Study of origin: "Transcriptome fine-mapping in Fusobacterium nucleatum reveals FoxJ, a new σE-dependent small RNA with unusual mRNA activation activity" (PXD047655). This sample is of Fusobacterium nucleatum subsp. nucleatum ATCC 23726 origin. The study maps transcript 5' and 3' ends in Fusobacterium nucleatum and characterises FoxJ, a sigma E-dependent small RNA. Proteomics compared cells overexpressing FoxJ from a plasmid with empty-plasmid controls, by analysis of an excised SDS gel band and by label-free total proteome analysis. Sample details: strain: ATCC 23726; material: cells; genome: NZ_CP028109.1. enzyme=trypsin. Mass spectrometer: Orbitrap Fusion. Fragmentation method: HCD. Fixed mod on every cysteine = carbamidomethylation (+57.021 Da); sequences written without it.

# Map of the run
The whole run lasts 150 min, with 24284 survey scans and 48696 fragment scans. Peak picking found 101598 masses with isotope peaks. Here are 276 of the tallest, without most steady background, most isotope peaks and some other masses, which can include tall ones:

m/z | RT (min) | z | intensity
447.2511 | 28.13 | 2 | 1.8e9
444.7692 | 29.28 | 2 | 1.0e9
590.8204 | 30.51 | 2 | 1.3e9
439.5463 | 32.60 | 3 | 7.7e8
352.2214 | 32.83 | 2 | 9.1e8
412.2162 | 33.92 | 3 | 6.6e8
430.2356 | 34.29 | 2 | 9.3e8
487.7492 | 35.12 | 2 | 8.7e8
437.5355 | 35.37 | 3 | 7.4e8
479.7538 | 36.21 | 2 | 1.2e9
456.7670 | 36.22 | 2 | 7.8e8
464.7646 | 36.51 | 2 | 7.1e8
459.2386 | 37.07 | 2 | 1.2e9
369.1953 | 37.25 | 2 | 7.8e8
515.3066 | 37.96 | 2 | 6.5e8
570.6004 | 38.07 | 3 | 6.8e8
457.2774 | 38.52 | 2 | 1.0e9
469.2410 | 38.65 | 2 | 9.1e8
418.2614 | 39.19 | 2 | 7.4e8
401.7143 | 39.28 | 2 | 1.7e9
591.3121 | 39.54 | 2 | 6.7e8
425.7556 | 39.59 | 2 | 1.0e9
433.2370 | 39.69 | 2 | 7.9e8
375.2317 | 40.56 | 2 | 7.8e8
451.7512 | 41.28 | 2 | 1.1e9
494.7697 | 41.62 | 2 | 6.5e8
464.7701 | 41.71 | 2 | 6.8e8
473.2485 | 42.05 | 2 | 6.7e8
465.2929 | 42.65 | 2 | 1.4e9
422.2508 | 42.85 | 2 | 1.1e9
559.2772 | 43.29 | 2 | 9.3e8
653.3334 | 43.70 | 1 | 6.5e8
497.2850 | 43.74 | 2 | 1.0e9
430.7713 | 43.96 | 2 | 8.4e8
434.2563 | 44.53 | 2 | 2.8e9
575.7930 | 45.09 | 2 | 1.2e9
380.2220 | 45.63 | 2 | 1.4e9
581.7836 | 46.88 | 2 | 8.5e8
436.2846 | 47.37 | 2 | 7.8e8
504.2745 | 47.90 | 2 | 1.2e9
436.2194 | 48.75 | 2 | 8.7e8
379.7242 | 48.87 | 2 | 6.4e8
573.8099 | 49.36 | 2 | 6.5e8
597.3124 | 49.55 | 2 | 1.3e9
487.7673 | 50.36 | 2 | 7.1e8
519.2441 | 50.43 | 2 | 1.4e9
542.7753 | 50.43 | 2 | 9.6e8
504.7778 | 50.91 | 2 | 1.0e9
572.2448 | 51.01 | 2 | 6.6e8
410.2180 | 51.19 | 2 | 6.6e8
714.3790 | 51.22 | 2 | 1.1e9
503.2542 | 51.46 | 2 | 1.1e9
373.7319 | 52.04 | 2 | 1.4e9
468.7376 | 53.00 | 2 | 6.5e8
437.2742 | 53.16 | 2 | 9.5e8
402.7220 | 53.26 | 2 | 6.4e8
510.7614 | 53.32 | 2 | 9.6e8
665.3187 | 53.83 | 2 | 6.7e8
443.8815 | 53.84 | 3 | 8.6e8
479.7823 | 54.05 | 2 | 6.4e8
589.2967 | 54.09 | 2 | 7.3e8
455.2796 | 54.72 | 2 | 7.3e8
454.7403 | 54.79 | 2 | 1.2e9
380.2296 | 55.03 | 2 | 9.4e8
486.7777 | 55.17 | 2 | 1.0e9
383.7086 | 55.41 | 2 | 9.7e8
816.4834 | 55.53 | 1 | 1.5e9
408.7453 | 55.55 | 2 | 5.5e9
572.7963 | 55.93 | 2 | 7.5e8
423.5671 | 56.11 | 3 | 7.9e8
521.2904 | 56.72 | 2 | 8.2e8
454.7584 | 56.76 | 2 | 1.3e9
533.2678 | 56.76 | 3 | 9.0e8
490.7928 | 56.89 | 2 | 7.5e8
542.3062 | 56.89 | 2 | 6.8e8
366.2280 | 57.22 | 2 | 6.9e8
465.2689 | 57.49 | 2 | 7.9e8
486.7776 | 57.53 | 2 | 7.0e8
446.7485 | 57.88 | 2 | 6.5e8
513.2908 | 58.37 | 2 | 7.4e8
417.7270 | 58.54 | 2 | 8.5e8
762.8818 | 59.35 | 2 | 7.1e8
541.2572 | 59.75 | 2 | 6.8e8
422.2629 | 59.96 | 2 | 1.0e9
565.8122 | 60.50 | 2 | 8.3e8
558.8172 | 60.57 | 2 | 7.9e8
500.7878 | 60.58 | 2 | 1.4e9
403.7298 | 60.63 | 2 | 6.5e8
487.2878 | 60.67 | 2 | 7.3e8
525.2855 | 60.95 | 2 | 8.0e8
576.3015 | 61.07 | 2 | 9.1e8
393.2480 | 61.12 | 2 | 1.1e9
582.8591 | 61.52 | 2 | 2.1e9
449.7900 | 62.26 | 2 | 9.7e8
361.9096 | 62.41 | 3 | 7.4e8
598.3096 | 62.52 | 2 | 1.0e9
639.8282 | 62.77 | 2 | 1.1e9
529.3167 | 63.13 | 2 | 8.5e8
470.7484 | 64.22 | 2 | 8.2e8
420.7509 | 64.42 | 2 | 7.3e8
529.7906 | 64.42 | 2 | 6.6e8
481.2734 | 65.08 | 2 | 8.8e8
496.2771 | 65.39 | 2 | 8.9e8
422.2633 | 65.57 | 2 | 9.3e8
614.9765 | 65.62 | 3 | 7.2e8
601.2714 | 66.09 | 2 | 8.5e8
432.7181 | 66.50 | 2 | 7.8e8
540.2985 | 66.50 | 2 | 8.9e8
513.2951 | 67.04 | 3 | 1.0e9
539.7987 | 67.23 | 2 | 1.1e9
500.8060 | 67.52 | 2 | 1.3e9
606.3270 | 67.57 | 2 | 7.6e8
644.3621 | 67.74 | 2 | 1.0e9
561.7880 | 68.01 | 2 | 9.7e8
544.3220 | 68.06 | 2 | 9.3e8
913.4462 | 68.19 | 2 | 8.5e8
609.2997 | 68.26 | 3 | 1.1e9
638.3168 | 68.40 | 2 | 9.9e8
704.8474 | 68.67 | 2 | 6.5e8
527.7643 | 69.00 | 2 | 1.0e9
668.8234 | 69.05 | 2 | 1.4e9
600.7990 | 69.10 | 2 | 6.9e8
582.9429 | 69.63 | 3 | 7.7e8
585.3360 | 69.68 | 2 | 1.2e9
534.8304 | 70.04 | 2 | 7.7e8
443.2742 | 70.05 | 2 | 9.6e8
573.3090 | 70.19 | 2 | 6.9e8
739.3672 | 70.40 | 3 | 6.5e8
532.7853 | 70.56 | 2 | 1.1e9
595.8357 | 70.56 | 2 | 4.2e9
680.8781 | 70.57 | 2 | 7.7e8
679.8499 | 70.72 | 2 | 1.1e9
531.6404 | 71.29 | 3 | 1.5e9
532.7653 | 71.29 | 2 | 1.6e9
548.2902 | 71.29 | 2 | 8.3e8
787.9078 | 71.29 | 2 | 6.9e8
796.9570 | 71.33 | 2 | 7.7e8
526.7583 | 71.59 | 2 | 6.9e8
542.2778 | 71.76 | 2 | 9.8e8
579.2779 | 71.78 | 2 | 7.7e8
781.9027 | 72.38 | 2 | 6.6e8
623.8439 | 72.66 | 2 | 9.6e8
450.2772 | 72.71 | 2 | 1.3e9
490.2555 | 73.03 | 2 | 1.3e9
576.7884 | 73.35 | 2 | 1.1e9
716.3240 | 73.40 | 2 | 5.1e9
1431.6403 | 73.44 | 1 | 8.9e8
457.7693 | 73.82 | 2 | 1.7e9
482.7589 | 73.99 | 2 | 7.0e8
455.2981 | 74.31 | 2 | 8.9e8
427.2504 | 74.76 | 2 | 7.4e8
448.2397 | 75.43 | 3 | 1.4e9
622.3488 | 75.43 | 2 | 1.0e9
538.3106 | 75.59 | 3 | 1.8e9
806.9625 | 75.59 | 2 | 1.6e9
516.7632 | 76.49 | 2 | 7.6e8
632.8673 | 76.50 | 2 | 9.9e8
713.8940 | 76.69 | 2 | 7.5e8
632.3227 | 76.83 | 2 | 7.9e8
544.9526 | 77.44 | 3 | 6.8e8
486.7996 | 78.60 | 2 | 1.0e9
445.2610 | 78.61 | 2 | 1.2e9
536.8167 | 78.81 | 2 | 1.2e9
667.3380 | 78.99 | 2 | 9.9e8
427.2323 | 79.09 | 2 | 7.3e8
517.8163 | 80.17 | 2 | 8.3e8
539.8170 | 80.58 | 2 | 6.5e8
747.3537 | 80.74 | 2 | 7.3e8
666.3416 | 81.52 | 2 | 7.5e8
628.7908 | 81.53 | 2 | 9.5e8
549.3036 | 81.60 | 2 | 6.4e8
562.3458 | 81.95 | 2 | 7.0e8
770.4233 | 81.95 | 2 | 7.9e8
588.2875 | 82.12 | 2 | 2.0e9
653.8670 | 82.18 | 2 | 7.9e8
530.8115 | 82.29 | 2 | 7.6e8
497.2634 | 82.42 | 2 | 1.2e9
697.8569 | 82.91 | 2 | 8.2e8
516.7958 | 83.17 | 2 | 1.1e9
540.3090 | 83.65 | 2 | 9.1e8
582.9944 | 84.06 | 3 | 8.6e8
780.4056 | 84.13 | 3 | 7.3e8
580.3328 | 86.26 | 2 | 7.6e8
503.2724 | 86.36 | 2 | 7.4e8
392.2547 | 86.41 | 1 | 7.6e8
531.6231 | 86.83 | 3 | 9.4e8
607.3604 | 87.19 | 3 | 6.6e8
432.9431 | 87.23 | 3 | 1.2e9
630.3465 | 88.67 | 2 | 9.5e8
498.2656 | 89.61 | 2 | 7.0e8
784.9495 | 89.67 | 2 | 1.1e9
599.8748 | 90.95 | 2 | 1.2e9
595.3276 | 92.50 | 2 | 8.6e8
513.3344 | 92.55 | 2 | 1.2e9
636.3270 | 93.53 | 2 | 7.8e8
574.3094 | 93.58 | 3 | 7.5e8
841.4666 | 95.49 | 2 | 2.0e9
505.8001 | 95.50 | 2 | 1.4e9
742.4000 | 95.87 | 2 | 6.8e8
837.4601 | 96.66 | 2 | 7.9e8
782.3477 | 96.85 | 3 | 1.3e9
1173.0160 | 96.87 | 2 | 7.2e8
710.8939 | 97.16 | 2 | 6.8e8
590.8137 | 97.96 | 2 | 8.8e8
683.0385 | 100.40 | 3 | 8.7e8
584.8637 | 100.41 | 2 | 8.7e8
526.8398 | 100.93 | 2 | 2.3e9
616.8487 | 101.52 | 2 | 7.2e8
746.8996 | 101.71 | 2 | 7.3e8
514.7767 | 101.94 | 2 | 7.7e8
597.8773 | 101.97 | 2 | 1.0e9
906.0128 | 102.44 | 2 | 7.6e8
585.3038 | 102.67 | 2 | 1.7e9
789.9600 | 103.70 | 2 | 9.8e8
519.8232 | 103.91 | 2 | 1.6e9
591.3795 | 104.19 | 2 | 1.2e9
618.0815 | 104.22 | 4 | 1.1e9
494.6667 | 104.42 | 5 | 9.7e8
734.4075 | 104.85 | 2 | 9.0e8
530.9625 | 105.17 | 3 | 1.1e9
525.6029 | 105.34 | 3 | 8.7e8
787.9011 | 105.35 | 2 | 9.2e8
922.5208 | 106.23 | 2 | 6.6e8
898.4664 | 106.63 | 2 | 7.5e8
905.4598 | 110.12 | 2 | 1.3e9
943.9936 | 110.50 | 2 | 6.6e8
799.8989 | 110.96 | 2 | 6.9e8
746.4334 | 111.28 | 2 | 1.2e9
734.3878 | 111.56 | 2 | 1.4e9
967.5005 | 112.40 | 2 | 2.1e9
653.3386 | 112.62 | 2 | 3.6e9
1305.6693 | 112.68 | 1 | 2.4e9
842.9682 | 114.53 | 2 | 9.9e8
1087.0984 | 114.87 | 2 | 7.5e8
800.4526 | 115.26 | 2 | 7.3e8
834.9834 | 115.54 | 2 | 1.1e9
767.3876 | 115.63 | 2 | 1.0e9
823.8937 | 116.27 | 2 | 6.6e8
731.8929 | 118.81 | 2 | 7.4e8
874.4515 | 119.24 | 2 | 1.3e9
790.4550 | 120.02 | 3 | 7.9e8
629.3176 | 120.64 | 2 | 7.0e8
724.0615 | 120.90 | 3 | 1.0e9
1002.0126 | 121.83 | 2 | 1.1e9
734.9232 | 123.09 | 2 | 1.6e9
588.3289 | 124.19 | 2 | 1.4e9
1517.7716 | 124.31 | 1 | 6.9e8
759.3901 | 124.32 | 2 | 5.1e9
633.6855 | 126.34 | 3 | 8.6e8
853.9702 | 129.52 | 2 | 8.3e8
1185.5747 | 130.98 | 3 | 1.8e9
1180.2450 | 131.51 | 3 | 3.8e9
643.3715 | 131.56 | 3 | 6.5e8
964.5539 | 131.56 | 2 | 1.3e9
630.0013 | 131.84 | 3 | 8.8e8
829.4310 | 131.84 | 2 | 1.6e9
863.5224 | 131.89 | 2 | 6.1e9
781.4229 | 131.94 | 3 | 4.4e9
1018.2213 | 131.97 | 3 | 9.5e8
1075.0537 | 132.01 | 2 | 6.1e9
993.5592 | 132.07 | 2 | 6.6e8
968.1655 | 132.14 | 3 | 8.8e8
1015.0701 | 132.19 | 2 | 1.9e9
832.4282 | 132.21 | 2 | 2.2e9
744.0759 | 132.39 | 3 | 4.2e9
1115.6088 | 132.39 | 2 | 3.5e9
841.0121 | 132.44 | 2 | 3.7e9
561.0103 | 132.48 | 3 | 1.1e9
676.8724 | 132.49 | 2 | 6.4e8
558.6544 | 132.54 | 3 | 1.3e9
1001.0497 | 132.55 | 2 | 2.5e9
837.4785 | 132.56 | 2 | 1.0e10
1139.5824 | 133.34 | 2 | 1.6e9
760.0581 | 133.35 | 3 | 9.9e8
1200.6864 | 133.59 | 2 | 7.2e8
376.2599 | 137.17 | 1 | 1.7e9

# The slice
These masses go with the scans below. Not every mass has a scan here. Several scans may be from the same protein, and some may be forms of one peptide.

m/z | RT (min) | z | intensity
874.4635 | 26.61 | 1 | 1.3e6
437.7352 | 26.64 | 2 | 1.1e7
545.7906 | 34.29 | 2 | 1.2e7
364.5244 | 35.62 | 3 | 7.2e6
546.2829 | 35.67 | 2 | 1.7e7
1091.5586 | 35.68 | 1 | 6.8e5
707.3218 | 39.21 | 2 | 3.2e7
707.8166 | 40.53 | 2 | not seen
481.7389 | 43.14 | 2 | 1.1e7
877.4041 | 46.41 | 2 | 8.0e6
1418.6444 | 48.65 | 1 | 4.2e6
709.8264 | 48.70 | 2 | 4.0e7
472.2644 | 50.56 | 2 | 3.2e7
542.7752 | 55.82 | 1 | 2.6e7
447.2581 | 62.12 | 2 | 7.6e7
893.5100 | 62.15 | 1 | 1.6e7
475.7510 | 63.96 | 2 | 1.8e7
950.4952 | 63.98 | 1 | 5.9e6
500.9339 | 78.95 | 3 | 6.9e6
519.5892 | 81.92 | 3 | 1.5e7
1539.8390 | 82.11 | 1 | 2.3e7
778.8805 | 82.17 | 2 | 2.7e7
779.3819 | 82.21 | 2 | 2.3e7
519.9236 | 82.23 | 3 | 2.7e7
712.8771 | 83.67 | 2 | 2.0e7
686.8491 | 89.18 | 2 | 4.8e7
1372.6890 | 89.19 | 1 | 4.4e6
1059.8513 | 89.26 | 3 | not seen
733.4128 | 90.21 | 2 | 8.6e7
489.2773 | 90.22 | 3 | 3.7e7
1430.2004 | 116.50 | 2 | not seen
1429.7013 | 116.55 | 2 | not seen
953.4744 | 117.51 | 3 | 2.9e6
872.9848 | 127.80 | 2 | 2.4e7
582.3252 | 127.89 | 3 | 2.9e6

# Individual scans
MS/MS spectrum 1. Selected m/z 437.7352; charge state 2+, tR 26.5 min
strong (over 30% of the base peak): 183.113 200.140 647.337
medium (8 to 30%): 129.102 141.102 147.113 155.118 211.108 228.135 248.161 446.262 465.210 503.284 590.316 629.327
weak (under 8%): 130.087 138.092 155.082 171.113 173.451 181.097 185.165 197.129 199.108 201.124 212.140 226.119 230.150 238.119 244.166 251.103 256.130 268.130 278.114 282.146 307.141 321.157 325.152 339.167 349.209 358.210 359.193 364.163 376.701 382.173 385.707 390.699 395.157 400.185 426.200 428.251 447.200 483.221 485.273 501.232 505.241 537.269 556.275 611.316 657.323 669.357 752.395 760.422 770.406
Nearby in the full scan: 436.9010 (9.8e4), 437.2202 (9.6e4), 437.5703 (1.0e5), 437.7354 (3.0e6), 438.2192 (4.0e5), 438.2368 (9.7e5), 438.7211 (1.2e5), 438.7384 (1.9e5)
Interpretation: NLGSGPTTK [0.99]
Source protein: Autotransporter beta-domain protein (HMPREF0397_0697, D5RBW2)
Fragment annotation:
y1-H2O: 129.102
y1-NH3: 130.087
y1: 147.113
internal GP: 155.082
internal LG: 171.113
internal PT-H2O: 181.097
internal PT: 199.108
a2: 200.140
b2-NH3: 211.108
b2: 228.135
y2-H2O: 230.150
internal GPT-H2O: 238.119
y2: 248.161
internal GPT: 256.130
b3-NH3: 268.130
y3: 349.209
y4-H2O: 428.251
y4: 446.262
y5-H2O: 485.273
y5: 503.284
y6: 590.316
y7-H2O: 629.327
y7: 647.337
y8: 760.422

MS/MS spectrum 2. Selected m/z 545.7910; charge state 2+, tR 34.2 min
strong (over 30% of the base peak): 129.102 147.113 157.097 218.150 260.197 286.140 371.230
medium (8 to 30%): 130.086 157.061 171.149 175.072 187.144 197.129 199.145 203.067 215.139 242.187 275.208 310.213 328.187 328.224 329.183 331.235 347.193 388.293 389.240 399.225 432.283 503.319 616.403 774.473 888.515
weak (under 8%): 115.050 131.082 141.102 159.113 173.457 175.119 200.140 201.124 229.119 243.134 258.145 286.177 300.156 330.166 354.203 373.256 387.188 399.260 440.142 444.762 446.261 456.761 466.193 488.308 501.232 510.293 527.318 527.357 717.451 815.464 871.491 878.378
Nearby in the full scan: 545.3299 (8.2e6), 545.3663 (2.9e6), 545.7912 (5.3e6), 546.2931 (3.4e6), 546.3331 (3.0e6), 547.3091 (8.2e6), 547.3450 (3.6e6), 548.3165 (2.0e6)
Interpretation: SDNGTIDIKK [0.99]
Source protein: Autotransporter beta-domain protein (HMPREF0397_0697, D5RBW2)
Fragment annotation:
y1-H2O: 129.102
y1-NH3: 130.086
y1: 147.113
a2: 175.072
b2: 203.067
y2: 275.208
y3: 388.293
y8++: 444.762
y4: 503.319
y5: 616.403
y6: 717.451
y7: 774.473
y8-NH3: 871.491
y8: 888.515

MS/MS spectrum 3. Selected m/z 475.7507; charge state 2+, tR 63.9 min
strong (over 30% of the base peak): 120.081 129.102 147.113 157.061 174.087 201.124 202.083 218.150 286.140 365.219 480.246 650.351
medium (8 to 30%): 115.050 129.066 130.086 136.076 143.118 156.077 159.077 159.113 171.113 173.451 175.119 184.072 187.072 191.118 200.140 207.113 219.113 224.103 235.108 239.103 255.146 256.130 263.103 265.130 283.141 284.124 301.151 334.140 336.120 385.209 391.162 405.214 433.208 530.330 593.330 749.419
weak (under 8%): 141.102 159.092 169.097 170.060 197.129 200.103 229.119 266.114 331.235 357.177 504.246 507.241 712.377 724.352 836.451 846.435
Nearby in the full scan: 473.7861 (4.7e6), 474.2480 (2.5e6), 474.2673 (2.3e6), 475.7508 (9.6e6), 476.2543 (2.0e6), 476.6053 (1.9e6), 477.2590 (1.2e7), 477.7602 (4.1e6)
Interpretation: NSVGIDFAK [0.99]
Source protein: Autotransporter beta-domain protein (HMPREF0397_0697, D5RBW2)
Fragment annotation:
Imm-F: 120.081
y1-H2O: 129.102
y1-NH3: 130.086
internal GI-CO: 143.118
y1: 147.113
internal GI: 171.113
a2: 174.087
b2-H2O: 184.072
internal FA-CO: 191.118
y2-H2O: 200.140
y2-NH3: 201.124
b2: 202.083
y2: 218.150
internal FA: 219.113
internal ID: 229.119
internal DF-CO: 235.108
internal DF: 263.103
b3-H2O: 283.141
b3-NH3: 284.124
internal GID: 286.140
b3: 301.151
internal DFA: 334.140
y3: 365.219
internal VGID: 385.209
internal GIDF: 433.208
y4: 480.246
y5: 593.330
y6: 650.351
y7: 749.419
y8: 836.451

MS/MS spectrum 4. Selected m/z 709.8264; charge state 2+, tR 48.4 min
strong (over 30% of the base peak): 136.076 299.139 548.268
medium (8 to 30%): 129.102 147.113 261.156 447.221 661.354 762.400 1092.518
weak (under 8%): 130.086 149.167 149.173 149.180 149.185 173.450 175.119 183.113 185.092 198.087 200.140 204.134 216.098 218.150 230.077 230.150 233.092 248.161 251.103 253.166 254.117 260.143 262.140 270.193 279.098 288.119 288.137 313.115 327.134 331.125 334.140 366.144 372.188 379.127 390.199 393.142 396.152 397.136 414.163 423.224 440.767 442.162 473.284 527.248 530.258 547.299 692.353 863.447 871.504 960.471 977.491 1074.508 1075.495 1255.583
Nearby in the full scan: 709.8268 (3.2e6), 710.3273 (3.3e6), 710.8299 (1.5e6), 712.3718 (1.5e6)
Interpretation: YYDNTTITGEGGK [0.99]
Source protein: Autotransporter beta-domain protein (HMPREF0397_0697, D5RBW2)
Fragment annotation:
y1-H2O: 129.102
y1-NH3: 130.086
Imm-Y: 136.076
y1: 147.113
internal NT-H2O: 198.087
y2: 204.134
internal NT: 216.098
internal DN: 230.077
internal YD-CO: 251.103
y3: 261.156
internal YD: 279.098
internal TGE: 288.119
a2: 299.139
internal DNT-H2O: 313.115
b2: 327.134
internal DNT: 331.125
y4-H2O: 372.188
y4: 390.199
internal YDN: 393.142
a3: 414.163
y9-H2O++: 423.224
b3: 442.162
y5: 447.221
y6-H2O: 530.258
y6: 548.268
y7: 661.354
y8: 762.400
y9: 863.447
y10-NH3: 960.471
y10: 977.491
y11-H2O: 1074.508
y11-NH3: 1075.495
y11: 1092.518
y12: 1255.583

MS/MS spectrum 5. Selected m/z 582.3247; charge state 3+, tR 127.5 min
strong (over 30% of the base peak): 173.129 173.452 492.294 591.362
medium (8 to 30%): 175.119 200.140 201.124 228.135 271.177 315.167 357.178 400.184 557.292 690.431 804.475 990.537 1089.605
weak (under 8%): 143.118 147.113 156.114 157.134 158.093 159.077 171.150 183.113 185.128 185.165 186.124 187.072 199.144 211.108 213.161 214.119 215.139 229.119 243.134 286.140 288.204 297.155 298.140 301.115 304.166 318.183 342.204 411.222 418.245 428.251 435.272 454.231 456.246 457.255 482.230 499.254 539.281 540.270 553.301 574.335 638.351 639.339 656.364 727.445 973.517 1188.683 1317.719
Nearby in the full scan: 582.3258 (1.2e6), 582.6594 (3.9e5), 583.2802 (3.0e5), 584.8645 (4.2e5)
Interpretation: SLNIEVVGENVVGFLR [0.99]
Source protein: Autotransporter beta-domain protein (HMPREF0397_0697, D5RBW2)
Fragment annotation:
y1-NH3: 158.093
internal GE-CO: 159.077
internal VV-CO: 171.150
a2: 173.129
y1: 175.119
b2-H2O: 183.113
internal NV-CO: 186.124
internal GE: 187.072
internal VV: 199.144
internal LN-CO: 200.140
b2: 201.124
internal EV-H2O: 211.108
internal NV: 214.119
internal IE-CO: 215.139
internal LN: 228.135
internal EV: 229.119
internal IE: 243.134
y2-NH3: 271.177
internal VGE: 286.140
y2: 288.204
b3-H2O: 297.155
b3-NH3: 298.140
internal GEN: 301.115
internal VGF: 304.166
b3: 315.167
internal GFL: 318.183
internal IEV: 342.204
internal NIE: 357.178
internal VGEN: 400.184
b4-NH3: 411.222
y3-NH3: 418.245
b4: 428.251
y3: 435.272
internal NIEV: 456.246
y4: 492.294
b5-H2O: 539.281
b5-NH3: 540.270
b5: 557.292
y5-NH3: 574.335
y5: 591.362
b6-H2O: 638.351
b6-NH3: 639.339
b6: 656.364
y6: 690.431
y7: 804.475
y9-NH3: 973.517
y9: 990.537
y10: 1089.605
y11: 1188.683
y12: 1317.719

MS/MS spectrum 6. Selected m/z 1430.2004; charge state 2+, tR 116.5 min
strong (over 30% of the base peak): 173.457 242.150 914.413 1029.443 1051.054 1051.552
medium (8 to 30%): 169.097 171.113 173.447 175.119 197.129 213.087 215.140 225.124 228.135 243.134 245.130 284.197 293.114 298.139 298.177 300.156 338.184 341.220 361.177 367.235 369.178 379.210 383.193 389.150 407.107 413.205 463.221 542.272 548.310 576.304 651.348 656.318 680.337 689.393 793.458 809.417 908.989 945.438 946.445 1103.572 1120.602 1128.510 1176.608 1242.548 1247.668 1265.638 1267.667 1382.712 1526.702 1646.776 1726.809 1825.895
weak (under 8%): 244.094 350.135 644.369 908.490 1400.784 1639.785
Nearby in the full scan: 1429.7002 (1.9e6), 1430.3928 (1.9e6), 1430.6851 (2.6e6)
Interpretation: YELGLLQTDVSLGNINVN(deam)GSNNYGFR via the M+1 peak [0.90]
Source protein: Autotransporter beta-domain protein (HMPREF0397_0697, D5RBW2)
Fragment annotation:
y1: 175.119
internal LGL: 284.197
b2: 293.114
internal ELG: 300.156
y3: 379.210
b4: 463.221
y4: 542.272
a5: 548.310
b5: 576.304
y5: 656.318
b6: 689.393
y8: 914.413
y9: 1029.443
y10: 1128.510
y11: 1242.548
y14: 1526.702
y15: 1639.785
y16: 1726.809
y17: 1825.895

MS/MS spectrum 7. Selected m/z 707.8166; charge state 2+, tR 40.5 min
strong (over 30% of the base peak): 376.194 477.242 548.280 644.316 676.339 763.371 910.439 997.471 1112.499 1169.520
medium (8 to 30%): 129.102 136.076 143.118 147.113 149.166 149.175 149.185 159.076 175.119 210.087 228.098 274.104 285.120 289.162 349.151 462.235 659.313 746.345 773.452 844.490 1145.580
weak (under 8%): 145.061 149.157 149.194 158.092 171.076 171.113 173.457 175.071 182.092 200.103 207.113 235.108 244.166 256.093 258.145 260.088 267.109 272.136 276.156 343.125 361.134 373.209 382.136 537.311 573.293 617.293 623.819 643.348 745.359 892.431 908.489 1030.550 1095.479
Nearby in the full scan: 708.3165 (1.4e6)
Interpretation: GSTGN(deam)SFSQATSGGR [0.99]
Source protein: Autotransporter beta-domain protein (HMPREF0397_0697, D5RBW2)
Fragment annotation:
b2: 145.061
y1-NH3: 158.092
internal TG: 159.076
y1: 175.119
internal QA: 200.103
internal SF-CO: 207.113
b3-H2O: 228.098
internal SF: 235.108
internal TGN(deam)-H2O: 256.093
internal GN(deam)S: 260.088
y3-NH3: 272.136
internal TGN(deam): 274.104
b4-H2O: 285.120
y3: 289.162
internal STGN(deam): 361.134
y4: 376.194
y5: 477.242
y6: 548.280
y7-NH3: 659.313
y7: 676.339
y8-H2O: 745.359
y8-NH3: 746.345
y8: 763.371
y9-H2O: 892.431
y9: 910.439
y10: 997.471
y11-NH3: 1095.479
y11: 1112.499
y12: 1169.520

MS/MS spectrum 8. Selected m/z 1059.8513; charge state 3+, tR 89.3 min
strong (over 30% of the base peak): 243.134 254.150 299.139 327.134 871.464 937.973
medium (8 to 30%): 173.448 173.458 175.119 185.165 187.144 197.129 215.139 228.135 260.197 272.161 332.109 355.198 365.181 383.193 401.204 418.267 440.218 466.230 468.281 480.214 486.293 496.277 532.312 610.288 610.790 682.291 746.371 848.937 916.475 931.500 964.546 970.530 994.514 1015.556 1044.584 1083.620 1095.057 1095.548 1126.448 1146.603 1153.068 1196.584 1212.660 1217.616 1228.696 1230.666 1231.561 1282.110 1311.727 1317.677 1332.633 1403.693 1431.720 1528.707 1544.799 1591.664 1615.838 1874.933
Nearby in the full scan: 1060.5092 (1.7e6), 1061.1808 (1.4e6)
Interpretation: GTIELTGDSDSNIGMAALNSGEIRNENGTIK [0.99]
Source protein: Autotransporter beta-domain protein (HMPREF0397_0697, D5RBW2)
Fragment annotation:
b3-H2O: 254.150
y2: 260.197
b3: 272.161
b4-H2O: 383.193
b4: 401.204
y4: 418.267
b5-H2O: 496.277
y5: 532.312
y8: 931.500
y18++: 937.973
y19++: 994.514
y9: 1044.584
y21++: 1095.057
y25++: 1282.110
y12: 1317.677
y26++: 1332.633
y13: 1431.720
y14: 1544.799
y15: 1615.838
y18: 1874.933

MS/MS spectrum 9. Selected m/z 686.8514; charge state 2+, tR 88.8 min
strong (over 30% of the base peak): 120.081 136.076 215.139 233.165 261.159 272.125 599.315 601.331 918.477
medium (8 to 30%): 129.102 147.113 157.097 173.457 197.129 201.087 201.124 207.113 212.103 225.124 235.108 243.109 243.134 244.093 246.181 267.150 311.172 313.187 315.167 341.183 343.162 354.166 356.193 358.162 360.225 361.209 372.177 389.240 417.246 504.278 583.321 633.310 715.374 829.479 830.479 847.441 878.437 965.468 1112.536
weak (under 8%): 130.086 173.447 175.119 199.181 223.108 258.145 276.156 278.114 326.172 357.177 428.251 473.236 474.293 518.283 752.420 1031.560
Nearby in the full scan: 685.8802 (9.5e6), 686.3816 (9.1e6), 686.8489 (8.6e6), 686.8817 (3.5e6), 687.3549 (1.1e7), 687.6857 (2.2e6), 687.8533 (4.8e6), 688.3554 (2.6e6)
Interpretation: LFFSYNPSGVGGK [0.99]
Source protein: Autotransporter beta-domain protein (HMPREF0397_0697, D5RBW2)
Fragment annotation:
Imm-F: 120.081
y1-H2O: 129.102
y1-NH3: 130.086
Imm-Y: 136.076
y1: 147.113
internal GV: 157.097
internal FS-CO: 207.113
internal NP: 212.103
a2: 233.165
internal FS: 235.108
b2: 261.159
internal YN: 278.114
internal PSGV: 341.183
y4: 360.225
y5: 417.246
y6: 504.278
y7-H2O: 583.321
y7: 601.331
y8: 715.374
y9: 878.437
y10: 965.468
b10: 1112.536

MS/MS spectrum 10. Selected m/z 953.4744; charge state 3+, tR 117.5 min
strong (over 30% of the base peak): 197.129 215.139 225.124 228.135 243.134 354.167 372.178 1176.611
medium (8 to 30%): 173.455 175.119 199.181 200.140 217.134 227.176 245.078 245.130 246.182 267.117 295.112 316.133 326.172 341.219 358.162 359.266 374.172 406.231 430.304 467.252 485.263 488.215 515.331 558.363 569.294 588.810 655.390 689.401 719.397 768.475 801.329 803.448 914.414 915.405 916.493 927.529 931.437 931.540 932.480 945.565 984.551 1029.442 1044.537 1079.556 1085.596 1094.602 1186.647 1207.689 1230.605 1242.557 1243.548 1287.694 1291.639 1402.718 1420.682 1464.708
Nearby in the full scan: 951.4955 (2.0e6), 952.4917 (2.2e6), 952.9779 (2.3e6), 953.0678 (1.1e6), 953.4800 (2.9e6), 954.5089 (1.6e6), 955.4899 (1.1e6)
Interpretation: YELGLLQTDVSLGNINVN(deam)GSNNYGFR [0.40]; YELGLLQTDVSLGNINVNGSNN(deam)YGFR [0.10]; YELGLLQTDVSLGNINVNGSN(deam)NYGFR [0.10]; other [0.40]
Source protein: Autotransporter beta-domain protein (HMPREF0397_0697, D5RBW2), if the peptide is right
Fragment annotation for the first candidate:
y1: 175.119
y8: 914.414
y9: 1029.442
y11: 1242.557

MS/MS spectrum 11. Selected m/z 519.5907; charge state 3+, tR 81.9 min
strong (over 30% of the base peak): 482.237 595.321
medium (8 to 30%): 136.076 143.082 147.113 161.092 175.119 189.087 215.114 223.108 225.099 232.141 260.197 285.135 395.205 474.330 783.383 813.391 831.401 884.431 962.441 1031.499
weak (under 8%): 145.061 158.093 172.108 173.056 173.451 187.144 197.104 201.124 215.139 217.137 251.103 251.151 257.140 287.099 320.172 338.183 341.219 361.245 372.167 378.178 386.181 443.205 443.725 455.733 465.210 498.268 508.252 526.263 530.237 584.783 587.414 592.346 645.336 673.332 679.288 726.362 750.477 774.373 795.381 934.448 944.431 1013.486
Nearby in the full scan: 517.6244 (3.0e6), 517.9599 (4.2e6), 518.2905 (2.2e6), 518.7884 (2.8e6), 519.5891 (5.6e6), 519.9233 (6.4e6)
Interpretation: STLSHFTGMISYGR [0.99]
Source protein: Autotransporter beta-domain protein (HMPREF0397_0697, D5RBW2)
Fragment annotation:
Imm-Y: 136.076
y1-NH3: 158.093
a2: 161.092
y1: 175.119
internal TL-CO: 187.144
b2: 189.087
internal SH-CO: 197.104
internal LS: 201.124
y2-NH3: 215.114
internal TL: 215.139
internal SY-CO: 223.108
internal SH: 225.099
y2: 232.141
internal SY: 251.103
internal HF-CO: 257.140
internal HF: 285.135
internal LSH-H2O: 320.172
internal LSH: 338.183
internal SHF: 372.167
y3-NH3: 378.178
internal HFT: 386.181
y3: 395.205
internal HFTG: 443.205
y4-NH3: 465.210
y4: 482.237
a5: 498.268
b5-H2O: 508.252
b5: 526.263
y10++: 584.783
y5: 595.321
a6: 645.336
b6: 673.332
y6: 726.362
b7: 774.373
y7: 783.383
b8-H2O: 813.391
b8: 831.401
y8: 884.431
a9: 934.448
b9-H2O: 944.431
b9: 962.441
y9-H2O: 1013.486
y9: 1031.499
Likely co-fragmented peptide: DGNYLLTIK (2+, m/z 518.79): y1 147.113, b2 173.056, y2 260.197, b3 287.099, y3 361.245, y4 474.330, y5 587.414, y6 750.477

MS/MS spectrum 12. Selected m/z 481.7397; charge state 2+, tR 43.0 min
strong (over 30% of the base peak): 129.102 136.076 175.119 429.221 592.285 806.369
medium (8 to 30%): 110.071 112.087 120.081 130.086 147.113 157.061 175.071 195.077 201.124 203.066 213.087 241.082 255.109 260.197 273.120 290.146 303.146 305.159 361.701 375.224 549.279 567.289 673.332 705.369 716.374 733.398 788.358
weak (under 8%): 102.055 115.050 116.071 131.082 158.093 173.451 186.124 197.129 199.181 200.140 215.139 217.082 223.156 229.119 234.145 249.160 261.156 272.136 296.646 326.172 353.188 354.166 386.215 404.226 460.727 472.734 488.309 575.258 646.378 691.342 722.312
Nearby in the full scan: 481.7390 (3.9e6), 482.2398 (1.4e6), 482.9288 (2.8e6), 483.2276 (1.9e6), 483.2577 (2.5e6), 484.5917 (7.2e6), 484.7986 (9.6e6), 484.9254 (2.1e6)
Compared with scan 2, the neutral mass is about 128.10 Da lighter. Recurring here: scan 2's b2 and y1. Shifted by that mass: that scan's y3 to 260.197 (y2 here), y4 to 375.224 (y3 here), y5 to 488.309 (y4 here), y7 to 646.378 (y6 here).
Interpretation: SDNGTIDIK [0.85]; other [0.15]
Source protein: Autotransporter beta-domain protein (HMPREF0397_0697, D5RBW2)
Fragment annotation:
y1-H2O: 129.102
y1-NH3: 130.086
y1: 147.113
a2: 175.071
b2: 203.066
y2: 260.197
y3: 375.224
y8-H2O++: 429.221
p-H2O++: 472.734
y4: 488.309
y6: 646.378

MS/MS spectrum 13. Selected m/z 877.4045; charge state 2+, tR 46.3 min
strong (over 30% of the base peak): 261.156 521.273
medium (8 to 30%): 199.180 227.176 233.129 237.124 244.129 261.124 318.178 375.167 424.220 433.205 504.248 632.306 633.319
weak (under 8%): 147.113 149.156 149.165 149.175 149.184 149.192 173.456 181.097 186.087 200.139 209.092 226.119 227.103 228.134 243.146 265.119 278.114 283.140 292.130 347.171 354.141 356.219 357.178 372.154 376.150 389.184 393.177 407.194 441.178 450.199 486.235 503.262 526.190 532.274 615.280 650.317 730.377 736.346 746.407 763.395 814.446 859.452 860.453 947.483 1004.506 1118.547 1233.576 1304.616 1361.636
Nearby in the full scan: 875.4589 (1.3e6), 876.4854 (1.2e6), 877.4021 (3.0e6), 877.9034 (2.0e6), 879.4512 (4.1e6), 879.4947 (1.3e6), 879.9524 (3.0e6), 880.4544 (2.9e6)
Interpretation: TYQGADNGSNLTVDGNK [0.99]
Source protein: Autotransporter beta-domain protein (HMPREF0397_0697, D5RBW2)
Fragment annotation:
y1: 147.113
internal QG: 186.087
internal NL-CO: 200.139
internal NL: 228.134
a2: 237.124
y2-H2O: 243.146
y2-NH3: 244.129
y2: 261.156
b2: 265.119
internal YQ: 292.130
y3: 318.178
internal QGAD: 372.154
b3-H2O: 375.167
b3-NH3: 376.150
b3: 393.177
y4: 433.205
b4: 450.199
y5: 532.274
y6: 633.319
y15-H2O++: 736.346
y7: 746.407
y8: 860.453
y9: 947.483
y10: 1004.506
y11: 1118.547
y12: 1233.576
y13: 1304.616
y14: 1361.636

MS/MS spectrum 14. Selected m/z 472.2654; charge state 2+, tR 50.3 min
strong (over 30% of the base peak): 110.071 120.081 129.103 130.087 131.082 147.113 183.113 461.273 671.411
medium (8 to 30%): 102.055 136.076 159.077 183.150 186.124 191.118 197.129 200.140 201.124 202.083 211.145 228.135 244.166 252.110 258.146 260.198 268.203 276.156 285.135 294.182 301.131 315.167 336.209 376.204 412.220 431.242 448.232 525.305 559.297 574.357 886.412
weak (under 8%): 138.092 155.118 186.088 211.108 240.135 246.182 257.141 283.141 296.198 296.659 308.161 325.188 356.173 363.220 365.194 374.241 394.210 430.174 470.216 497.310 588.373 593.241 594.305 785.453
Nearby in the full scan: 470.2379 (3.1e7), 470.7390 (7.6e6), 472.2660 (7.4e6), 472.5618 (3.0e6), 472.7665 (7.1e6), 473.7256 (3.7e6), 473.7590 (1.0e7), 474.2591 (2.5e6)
Interpretation: SANPISNIK [0.99]
Source protein: Autotransporter beta-domain protein (HMPREF0397_0697, D5RBW2)
Fragment annotation:
y1-H2O: 129.103
y1-NH3: 130.087
a2: 131.082
y1: 147.113
b2: 159.077
y2: 260.198
internal ANP: 283.141
internal ISN: 315.167
internal NPI: 325.188
y6++: 336.209
y3: 374.241
internal NPIS: 412.220
y4: 461.273
internal PISNI: 525.305
y5: 574.357
y6: 671.411
y7: 785.453

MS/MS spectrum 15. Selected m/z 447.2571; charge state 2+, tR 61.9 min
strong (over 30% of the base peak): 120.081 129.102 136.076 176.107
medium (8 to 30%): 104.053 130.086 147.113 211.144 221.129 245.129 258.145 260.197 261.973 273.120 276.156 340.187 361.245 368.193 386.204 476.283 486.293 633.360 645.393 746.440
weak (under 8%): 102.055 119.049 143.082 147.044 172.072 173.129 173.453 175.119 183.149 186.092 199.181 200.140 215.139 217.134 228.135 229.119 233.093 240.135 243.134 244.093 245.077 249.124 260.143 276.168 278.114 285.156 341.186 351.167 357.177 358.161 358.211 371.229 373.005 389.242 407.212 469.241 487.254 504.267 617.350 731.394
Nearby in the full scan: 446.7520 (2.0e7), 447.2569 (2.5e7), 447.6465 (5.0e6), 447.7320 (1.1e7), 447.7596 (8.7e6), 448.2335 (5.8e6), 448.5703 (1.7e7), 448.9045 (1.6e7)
Interpretation: FTGNLTLK [0.98]
Source protein: Autotransporter beta-domain protein (HMPREF0397_0697, D5RBW2)
Fragment annotation:
Imm-F: 120.081
y1-H2O: 129.102
y1-NH3: 130.086
y1: 147.113
a2: 221.129
b2: 249.124
y2: 260.197
internal TGN: 273.120
internal GNL: 285.156
y3: 361.245
internal TGNL: 386.204
y6: 645.393
y7: 746.440
Likely co-fragmented peptide: MKFPLEK (2+, m/z 446.75): b2 260.143, y2 276.156, y3 389.242, b3 407.212, y4 486.293, b4 504.267, b5 617.350, y5 633.360

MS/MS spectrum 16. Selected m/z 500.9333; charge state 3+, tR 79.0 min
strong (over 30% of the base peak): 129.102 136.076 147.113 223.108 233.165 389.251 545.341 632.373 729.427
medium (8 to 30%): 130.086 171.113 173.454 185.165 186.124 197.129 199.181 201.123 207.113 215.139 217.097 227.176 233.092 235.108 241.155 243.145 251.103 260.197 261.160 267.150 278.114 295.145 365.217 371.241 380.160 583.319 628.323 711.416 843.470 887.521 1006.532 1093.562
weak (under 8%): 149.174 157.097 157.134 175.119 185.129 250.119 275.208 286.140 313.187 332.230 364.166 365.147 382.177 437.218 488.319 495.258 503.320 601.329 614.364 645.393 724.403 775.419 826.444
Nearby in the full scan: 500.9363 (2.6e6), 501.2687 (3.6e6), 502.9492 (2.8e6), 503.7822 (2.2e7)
Against scan 9, this peptide measures about 128.09 Da heavier. Recurring here: scan 9's b2 and y1. Moved by the same mass: scan 9's y4 to 488.319 (y5 here), y5 to 545.341 (y6 here), y6 to 632.373 (y7 here), y7 to 729.427 (y8 here), y8 to 843.470 (y9 here).
Interpretation: LFFSYNPSGVGGKK [0.99]
Source protein: Autotransporter beta-domain protein (HMPREF0397_0697, D5RBW2)
Fragment annotation:
y1-H2O: 129.102
y1-NH3: 130.086
Imm-Y: 136.076
y1: 147.113
internal GV: 157.097
internal GK: 186.124
internal FS-CO: 207.113
internal FS-H2O: 217.097
internal SY-CO: 223.108
internal SY-H2O: 233.092
a2: 233.165
internal FS: 235.108
internal GGK: 243.145
internal YN-CO: 250.119
internal SY: 251.103
b2: 261.160
internal FF-CO: 267.150
y2: 275.208
internal YN: 278.114
internal FF: 295.145
y3: 332.230
internal FFS-H2O: 364.166
internal SYN: 365.147
y8++: 365.217
y4-H2O: 371.241
internal FFS: 382.177
y4: 389.251
y5: 488.319
b4: 495.258
y6: 545.341
y7-H2O: 614.364
y7: 632.373
y8-H2O: 711.416
y8: 729.427
y9-NH3: 826.444
y9: 843.470
y10: 1006.532
y11: 1093.562

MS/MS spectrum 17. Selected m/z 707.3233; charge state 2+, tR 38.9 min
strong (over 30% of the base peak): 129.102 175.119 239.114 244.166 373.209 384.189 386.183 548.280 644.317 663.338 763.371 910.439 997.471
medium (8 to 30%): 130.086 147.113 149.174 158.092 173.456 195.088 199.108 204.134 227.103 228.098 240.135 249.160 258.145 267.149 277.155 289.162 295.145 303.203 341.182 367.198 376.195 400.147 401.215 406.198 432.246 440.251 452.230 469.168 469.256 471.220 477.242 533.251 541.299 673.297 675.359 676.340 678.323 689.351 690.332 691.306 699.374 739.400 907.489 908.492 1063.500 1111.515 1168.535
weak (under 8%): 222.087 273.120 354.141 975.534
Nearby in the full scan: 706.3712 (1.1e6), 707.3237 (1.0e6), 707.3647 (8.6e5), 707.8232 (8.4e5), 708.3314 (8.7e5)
Against scan 7, this peptide measures about 0.99 Da lighter. Shared peaks include scan 7's y3, y4, y5, y6, y7, y8, y9 and y10. Moved by the same mass: scan 7's y11 to 1111.515, y12 to 1168.535.
Interpretation: GSTGNSFSQATSGGR [0.99]
Source protein: Autotransporter beta-domain protein (HMPREF0397_0697, D5RBW2)
Fragment annotation:
y1-NH3: 158.092
y1: 175.119
b3-H2O: 228.098
internal TGN: 273.120
y3: 289.162
y4: 376.195
b5-NH3: 400.147
y5: 477.242
y6: 548.280
y7: 676.340
y8: 763.371
y9: 910.439
y10: 997.471
y11: 1111.515
y12: 1168.535
Likely co-fragmented peptide: KEVM(ox)PAPTPAPEK (2+, m/z 705.87): y1 147.113, b2 258.145, y3 373.209, y5 541.299, y7 739.400, y9 907.489

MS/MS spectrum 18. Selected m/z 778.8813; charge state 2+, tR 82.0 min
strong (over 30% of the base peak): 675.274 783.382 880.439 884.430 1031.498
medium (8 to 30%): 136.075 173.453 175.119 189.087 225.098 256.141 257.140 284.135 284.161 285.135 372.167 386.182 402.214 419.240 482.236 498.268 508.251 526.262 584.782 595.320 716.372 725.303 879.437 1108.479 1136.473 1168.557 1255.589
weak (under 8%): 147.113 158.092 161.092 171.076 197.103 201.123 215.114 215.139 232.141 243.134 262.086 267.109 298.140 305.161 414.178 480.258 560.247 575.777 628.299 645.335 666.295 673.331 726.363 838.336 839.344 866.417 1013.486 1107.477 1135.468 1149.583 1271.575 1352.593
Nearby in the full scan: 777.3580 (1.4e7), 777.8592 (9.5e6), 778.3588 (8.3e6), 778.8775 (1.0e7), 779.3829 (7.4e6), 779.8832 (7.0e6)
Same neutral mass as scan 11, at another charge and at about the same time. Shared peaks include scan 11's y2, y4, y5, y6, y7, y8, y9 and y10++.
Interpretation: STLSHFTGMISYGR [0.99]
Source protein: Autotransporter beta-domain protein (HMPREF0397_0697, D5RBW2)
Fragment annotation:
Imm-Y: 136.075
y1-NH3: 158.092
a2: 161.092
b2-H2O: 171.076
y1: 175.119
b2: 189.087
internal SH-CO: 197.103
internal LS: 201.123
y2-NH3: 215.114
internal TL: 215.139
internal SH: 225.098
y2: 232.141
internal HF-CO: 257.140
b3-H2O: 284.161
internal HF: 285.135
internal SHF: 372.167
internal HFT: 386.182
y4: 482.236
a5: 498.268
b5-H2O: 508.251
b5: 526.262
y10-H2O++: 575.777
y10++: 584.782
y5: 595.320
y11++: 628.299
a6: 645.335
b6: 673.331
y6: 726.363
y7: 783.382
y8-H2O: 866.417
y8: 884.430
y9-H2O: 1013.486
y9: 1031.498
y10: 1168.557
y11: 1255.589

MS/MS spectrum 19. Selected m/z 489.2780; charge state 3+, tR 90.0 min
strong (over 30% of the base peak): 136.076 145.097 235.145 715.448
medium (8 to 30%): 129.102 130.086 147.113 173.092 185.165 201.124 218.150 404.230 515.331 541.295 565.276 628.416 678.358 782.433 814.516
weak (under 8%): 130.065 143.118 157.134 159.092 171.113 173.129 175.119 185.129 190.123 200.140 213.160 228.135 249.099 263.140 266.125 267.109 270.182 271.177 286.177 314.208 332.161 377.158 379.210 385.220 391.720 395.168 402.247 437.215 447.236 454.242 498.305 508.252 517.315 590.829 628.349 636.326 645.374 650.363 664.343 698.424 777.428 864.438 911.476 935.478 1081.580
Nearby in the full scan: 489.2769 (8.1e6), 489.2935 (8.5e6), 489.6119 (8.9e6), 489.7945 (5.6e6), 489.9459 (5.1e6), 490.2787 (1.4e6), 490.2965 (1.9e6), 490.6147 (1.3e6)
Interpretation: TALVGLEHQLWAK [0.99]
Source protein: Autotransporter beta-domain protein (HMPREF0397_0697, D5RBW2)
Fragment annotation:
y1-H2O: 129.102
y1-NH3: 130.086
a2: 145.097
y1: 147.113
Imm-W: 159.092
b2: 173.092
y2-H2O: 200.140
y2-NH3: 201.124
y2: 218.150
internal LVG: 270.182
b3: 286.177
internal EHQ-H2O: 377.158
internal HQL: 379.210
y6++: 391.720
internal EHQ: 395.168
y3: 404.230
internal GLEH: 437.215
y7-H2O++: 447.236
internal LEHQ: 508.252
y4: 517.315
y9++: 541.295
y10++: 590.829
y5-NH3: 628.349
y5: 645.374
y6: 782.433
y7: 911.476
y9: 1081.580
Likely co-fragmented peptide: YVSILNLR (2+, m/z 489.29): y1 175.119, b2 263.140, y3 402.247, y4 515.331, y5 628.416, y6 715.448, y7 814.516

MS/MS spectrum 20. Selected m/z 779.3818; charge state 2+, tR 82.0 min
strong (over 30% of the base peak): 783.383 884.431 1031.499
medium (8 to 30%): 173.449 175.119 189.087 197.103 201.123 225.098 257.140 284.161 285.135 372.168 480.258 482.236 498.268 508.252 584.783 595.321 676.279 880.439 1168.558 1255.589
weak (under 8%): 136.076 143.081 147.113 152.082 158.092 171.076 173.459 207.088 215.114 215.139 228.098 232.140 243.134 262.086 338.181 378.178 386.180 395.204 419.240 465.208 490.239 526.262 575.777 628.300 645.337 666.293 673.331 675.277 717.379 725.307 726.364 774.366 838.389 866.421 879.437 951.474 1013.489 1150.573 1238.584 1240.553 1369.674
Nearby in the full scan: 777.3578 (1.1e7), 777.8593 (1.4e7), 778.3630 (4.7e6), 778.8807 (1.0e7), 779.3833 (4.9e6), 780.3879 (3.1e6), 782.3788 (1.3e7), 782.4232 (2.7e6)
Interpretation: STLSHFTGMISYGR via the M+1 peak [0.99]
Source protein: Autotransporter beta-domain protein (HMPREF0397_0697, D5RBW2)
Fragment annotation:
Imm-Y: 136.076
y1-NH3: 158.092
b2-H2O: 171.076
y1: 175.119
b2: 189.087
internal SH-CO: 197.103
internal LS: 201.123
internal SH-H2O: 207.088
y2-NH3: 215.114
internal TL: 215.139
internal SH: 225.098
y2: 232.140
internal HF-CO: 257.140
b3-H2O: 284.161
internal HF: 285.135
internal LSH: 338.181
internal SHF: 372.168
y3-NH3: 378.178
internal HFT: 386.180
y3: 395.204
y4-NH3: 465.208
y4: 482.236
a5: 498.268
b5-H2O: 508.252
b5: 526.262
y10-H2O++: 575.777
y10++: 584.783
y5: 595.321
y11++: 628.300
a6: 645.337
b6: 673.331
y6: 726.364
y7: 783.383
y8-H2O: 866.421
y8: 884.431
y9-H2O: 1013.489
y9: 1031.499
y10: 1168.558
y11: 1255.589

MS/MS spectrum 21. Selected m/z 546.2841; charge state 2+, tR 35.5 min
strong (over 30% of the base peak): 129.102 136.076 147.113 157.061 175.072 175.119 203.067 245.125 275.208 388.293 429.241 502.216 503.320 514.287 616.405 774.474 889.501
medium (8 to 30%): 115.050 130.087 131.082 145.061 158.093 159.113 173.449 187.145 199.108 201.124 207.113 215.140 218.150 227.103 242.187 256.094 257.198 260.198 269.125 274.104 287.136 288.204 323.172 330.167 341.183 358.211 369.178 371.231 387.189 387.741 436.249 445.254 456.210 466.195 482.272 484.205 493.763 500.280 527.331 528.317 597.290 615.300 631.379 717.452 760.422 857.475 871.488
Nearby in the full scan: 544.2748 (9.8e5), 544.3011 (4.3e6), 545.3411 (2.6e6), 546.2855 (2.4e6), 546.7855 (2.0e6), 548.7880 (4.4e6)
Compared with scan 2, this peptide measures about 0.99 Da heavier. Recurring here: scan 2's b2, y1, y2, y3, y4, y5, y6 and y7. Shifted by that mass, divided by the ion's charge: scan 2's y8 to 889.501, y8++ to 445.254.
Interpretation: SDN(deam)GTIDIKK [0.99]
Source protein: Autotransporter beta-domain protein (HMPREF0397_0697, D5RBW2)
Fragment annotation:
y1-H2O: 129.102
y1-NH3: 130.087
y1: 147.113
a2: 175.072
b2: 203.067
internal N(deam)GT-H2O: 256.094
y2-H2O: 257.198
internal N(deam)GT: 274.104
y2: 275.208
internal TID: 330.167
internal N(deam)GTI: 387.189
y7++: 387.741
y3: 388.293
y8-H2O++: 436.249
y8++: 445.254
y9-H2O++: 493.763
y4: 503.320
y5: 616.405
y6: 717.452
y7: 774.474
y8-H2O: 871.488
y8: 889.501

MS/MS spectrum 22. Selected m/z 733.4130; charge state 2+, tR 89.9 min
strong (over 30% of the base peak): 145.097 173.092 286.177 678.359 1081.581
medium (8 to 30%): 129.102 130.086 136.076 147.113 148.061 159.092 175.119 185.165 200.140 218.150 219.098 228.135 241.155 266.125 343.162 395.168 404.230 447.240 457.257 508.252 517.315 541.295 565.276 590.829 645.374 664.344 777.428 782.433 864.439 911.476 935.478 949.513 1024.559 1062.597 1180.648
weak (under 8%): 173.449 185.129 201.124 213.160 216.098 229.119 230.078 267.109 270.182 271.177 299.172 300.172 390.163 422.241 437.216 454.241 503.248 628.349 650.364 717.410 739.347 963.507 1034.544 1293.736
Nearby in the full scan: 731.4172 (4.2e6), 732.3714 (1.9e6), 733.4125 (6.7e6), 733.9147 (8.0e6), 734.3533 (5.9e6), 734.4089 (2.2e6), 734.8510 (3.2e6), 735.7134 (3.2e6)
Same neutral mass as scan 19, in a different charge state and at about the same time. The peaks in common include scan 19's y3, y4, y5, y6, y7, y9, y9++ and y10++.
Interpretation: TALVGLEHQLWAK [0.99]
Source protein: Autotransporter beta-domain protein (HMPREF0397_0697, D5RBW2)
Fragment annotation:
y1-H2O: 129.102
y1-NH3: 130.086
a2: 145.097
y1: 147.113
Imm-W: 159.092
b2: 173.092
internal AL: 185.129
internal LV-CO: 185.165
y2-H2O: 200.140
y2-NH3: 201.124
internal LV: 213.160
y2: 218.150
internal HQ: 266.125
internal EH: 267.109
internal LVG: 270.182
b3: 286.177
internal LW: 300.172
internal EHQ: 395.168
y3: 404.230
internal GLEH: 437.216
y7-H2O++: 447.240
internal LEHQ: 508.252
y4: 517.315
y9++: 541.295
y10++: 590.829
y5-NH3: 628.349
y5: 645.374
y6: 782.433
y7: 911.476
b9: 949.513
y8: 1024.559
b10: 1062.597
y9: 1081.581
y10: 1180.648
y11: 1293.736

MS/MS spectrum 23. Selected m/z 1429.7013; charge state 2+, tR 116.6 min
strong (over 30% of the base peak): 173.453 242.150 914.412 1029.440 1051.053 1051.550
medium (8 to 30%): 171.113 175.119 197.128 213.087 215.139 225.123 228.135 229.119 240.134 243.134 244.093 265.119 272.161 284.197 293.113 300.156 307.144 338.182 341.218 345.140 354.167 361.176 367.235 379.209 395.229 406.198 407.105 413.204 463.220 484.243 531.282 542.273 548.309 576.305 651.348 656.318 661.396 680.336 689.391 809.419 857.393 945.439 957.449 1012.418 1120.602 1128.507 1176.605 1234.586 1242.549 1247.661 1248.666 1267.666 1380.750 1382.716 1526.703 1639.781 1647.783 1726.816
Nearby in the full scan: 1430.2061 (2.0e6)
Interpretation: YELGLLQTDVSLGNINVN(deam)GSNNYGFR [0.99]
Source protein: Autotransporter beta-domain protein (HMPREF0397_0697, D5RBW2)
Fragment annotation:
y1: 175.119
a2: 265.119
internal LGL: 284.197
b2: 293.113
internal ELG: 300.156
internal QTD: 345.140
y3: 379.209
b3: 406.198
b4: 463.220
y4: 542.273
a5: 548.309
b5: 576.305
y5: 656.318
a6: 661.396
b6: 689.391
y7: 857.393
y8: 914.412
y9-NH3: 1012.418
y9: 1029.440
y10: 1128.507
y11: 1242.549
y14: 1526.703
y15: 1639.781
y16: 1726.816

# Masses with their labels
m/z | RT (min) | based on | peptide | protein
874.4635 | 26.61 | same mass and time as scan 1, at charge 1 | NLGSGPTTK | Autotransporter beta-domain protein (D5RBW2)
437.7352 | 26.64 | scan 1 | NLGSGPTTK | Autotransporter beta-domain protein (D5RBW2)
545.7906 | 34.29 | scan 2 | SDNGTIDIKK | Autotransporter beta-domain protein (D5RBW2)
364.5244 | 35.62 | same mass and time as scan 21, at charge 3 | SDN(deam)GTIDIKK | Autotransporter beta-domain protein (D5RBW2)
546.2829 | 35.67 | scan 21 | SDN(deam)GTIDIKK | Autotransporter beta-domain protein (D5RBW2)
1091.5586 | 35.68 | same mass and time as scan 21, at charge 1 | SDN(deam)GTIDIKK | Autotransporter beta-domain protein (D5RBW2)
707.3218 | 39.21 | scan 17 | GSTGNSFSQATSGGR | Autotransporter beta-domain protein (D5RBW2)
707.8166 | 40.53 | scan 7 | GSTGN(deam)SFSQATSGGR | Autotransporter beta-domain protein (D5RBW2)
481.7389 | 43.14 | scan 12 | SDNGTIDIK | Autotransporter beta-domain protein (D5RBW2)
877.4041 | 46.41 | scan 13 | TYQGADNGSNLTVDGNK | Autotransporter beta-domain protein (D5RBW2)
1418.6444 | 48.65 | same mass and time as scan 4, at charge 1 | YYDNTTITGEGGK | Autotransporter beta-domain protein (D5RBW2)
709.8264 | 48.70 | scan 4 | YYDNTTITGEGGK | Autotransporter beta-domain protein (D5RBW2)
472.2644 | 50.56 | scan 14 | SANPISNIK | Autotransporter beta-domain protein (D5RBW2)
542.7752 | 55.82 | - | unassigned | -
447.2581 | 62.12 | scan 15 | FTGNLTLK | Autotransporter beta-domain protein (D5RBW2)
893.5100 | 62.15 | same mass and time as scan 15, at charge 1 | FTGNLTLK | Autotransporter beta-domain protein (D5RBW2)
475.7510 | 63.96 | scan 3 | NSVGIDFAK | Autotransporter beta-domain protein (D5RBW2)
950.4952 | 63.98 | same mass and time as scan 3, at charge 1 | NSVGIDFAK | Autotransporter beta-domain protein (D5RBW2)
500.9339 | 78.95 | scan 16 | LFFSYNPSGVGGKK | Autotransporter beta-domain protein (D5RBW2)
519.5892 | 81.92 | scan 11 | STLSHFTGMISYGR | Autotransporter beta-domain protein (D5RBW2)
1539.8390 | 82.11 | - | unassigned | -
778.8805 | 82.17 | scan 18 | STLSHFTGMISYGR | Autotransporter beta-domain protein (D5RBW2)
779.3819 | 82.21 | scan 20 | STLSHFTGMISYGR via the M+1 peak | Autotransporter beta-domain protein (D5RBW2)
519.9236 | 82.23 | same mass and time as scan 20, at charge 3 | STLSHFTGMISYGR via the M+1 peak | Autotransporter beta-domain protein (D5RBW2)
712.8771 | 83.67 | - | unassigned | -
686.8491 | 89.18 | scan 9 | LFFSYNPSGVGGK | Autotransporter beta-domain protein (D5RBW2)
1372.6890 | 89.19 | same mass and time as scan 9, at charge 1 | LFFSYNPSGVGGK | Autotransporter beta-domain protein (D5RBW2)
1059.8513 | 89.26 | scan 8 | GTIELTGDSDSNIGMAALNSGEIRNENGTIK | Autotransporter beta-domain protein (D5RBW2)
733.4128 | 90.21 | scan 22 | TALVGLEHQLWAK | Autotransporter beta-domain protein (D5RBW2)
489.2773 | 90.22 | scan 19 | TALVGLEHQLWAK | Autotransporter beta-domain protein (D5RBW2)
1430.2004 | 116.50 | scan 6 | YELGLLQTDVSLGNINVN(deam)GSNNYGFR via the M+1 peak | Autotransporter beta-domain protein (D5RBW2)
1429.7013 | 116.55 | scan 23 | YELGLLQTDVSLGNINVN(deam)GSNNYGFR | Autotransporter beta-domain protein (D5RBW2)
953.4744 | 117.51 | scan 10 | YELGLLQTDVSLGNINVN(deam)GSNNYGFR (only a guess) | Autotransporter beta-domain protein (D5RBW2), if the peptide is right
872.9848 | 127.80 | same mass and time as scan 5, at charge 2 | SLNIEVVGENVVGFLR | Autotransporter beta-domain protein (D5RBW2)
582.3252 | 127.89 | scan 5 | SLNIEVVGENVVGFLR | Autotransporter beta-domain protein (D5RBW2)

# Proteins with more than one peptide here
- Scans 1, 2, 3, 4, 5, 6, 7, 8, 9, 11, 12, 13, 14, 15, 16, 17, 18, 19, 20, 21, 22 and 23: 16 peptides of Autotransporter beta-domain protein (HMPREF0397_0697, D5RBW2). These scans cover residues 378-400, 423-430, 439-451, 519-553, 564-593, 615-639, 675-684, 691-705, 714-727 and 739-769 of its 2214 residues. Scan 10 may belong here too.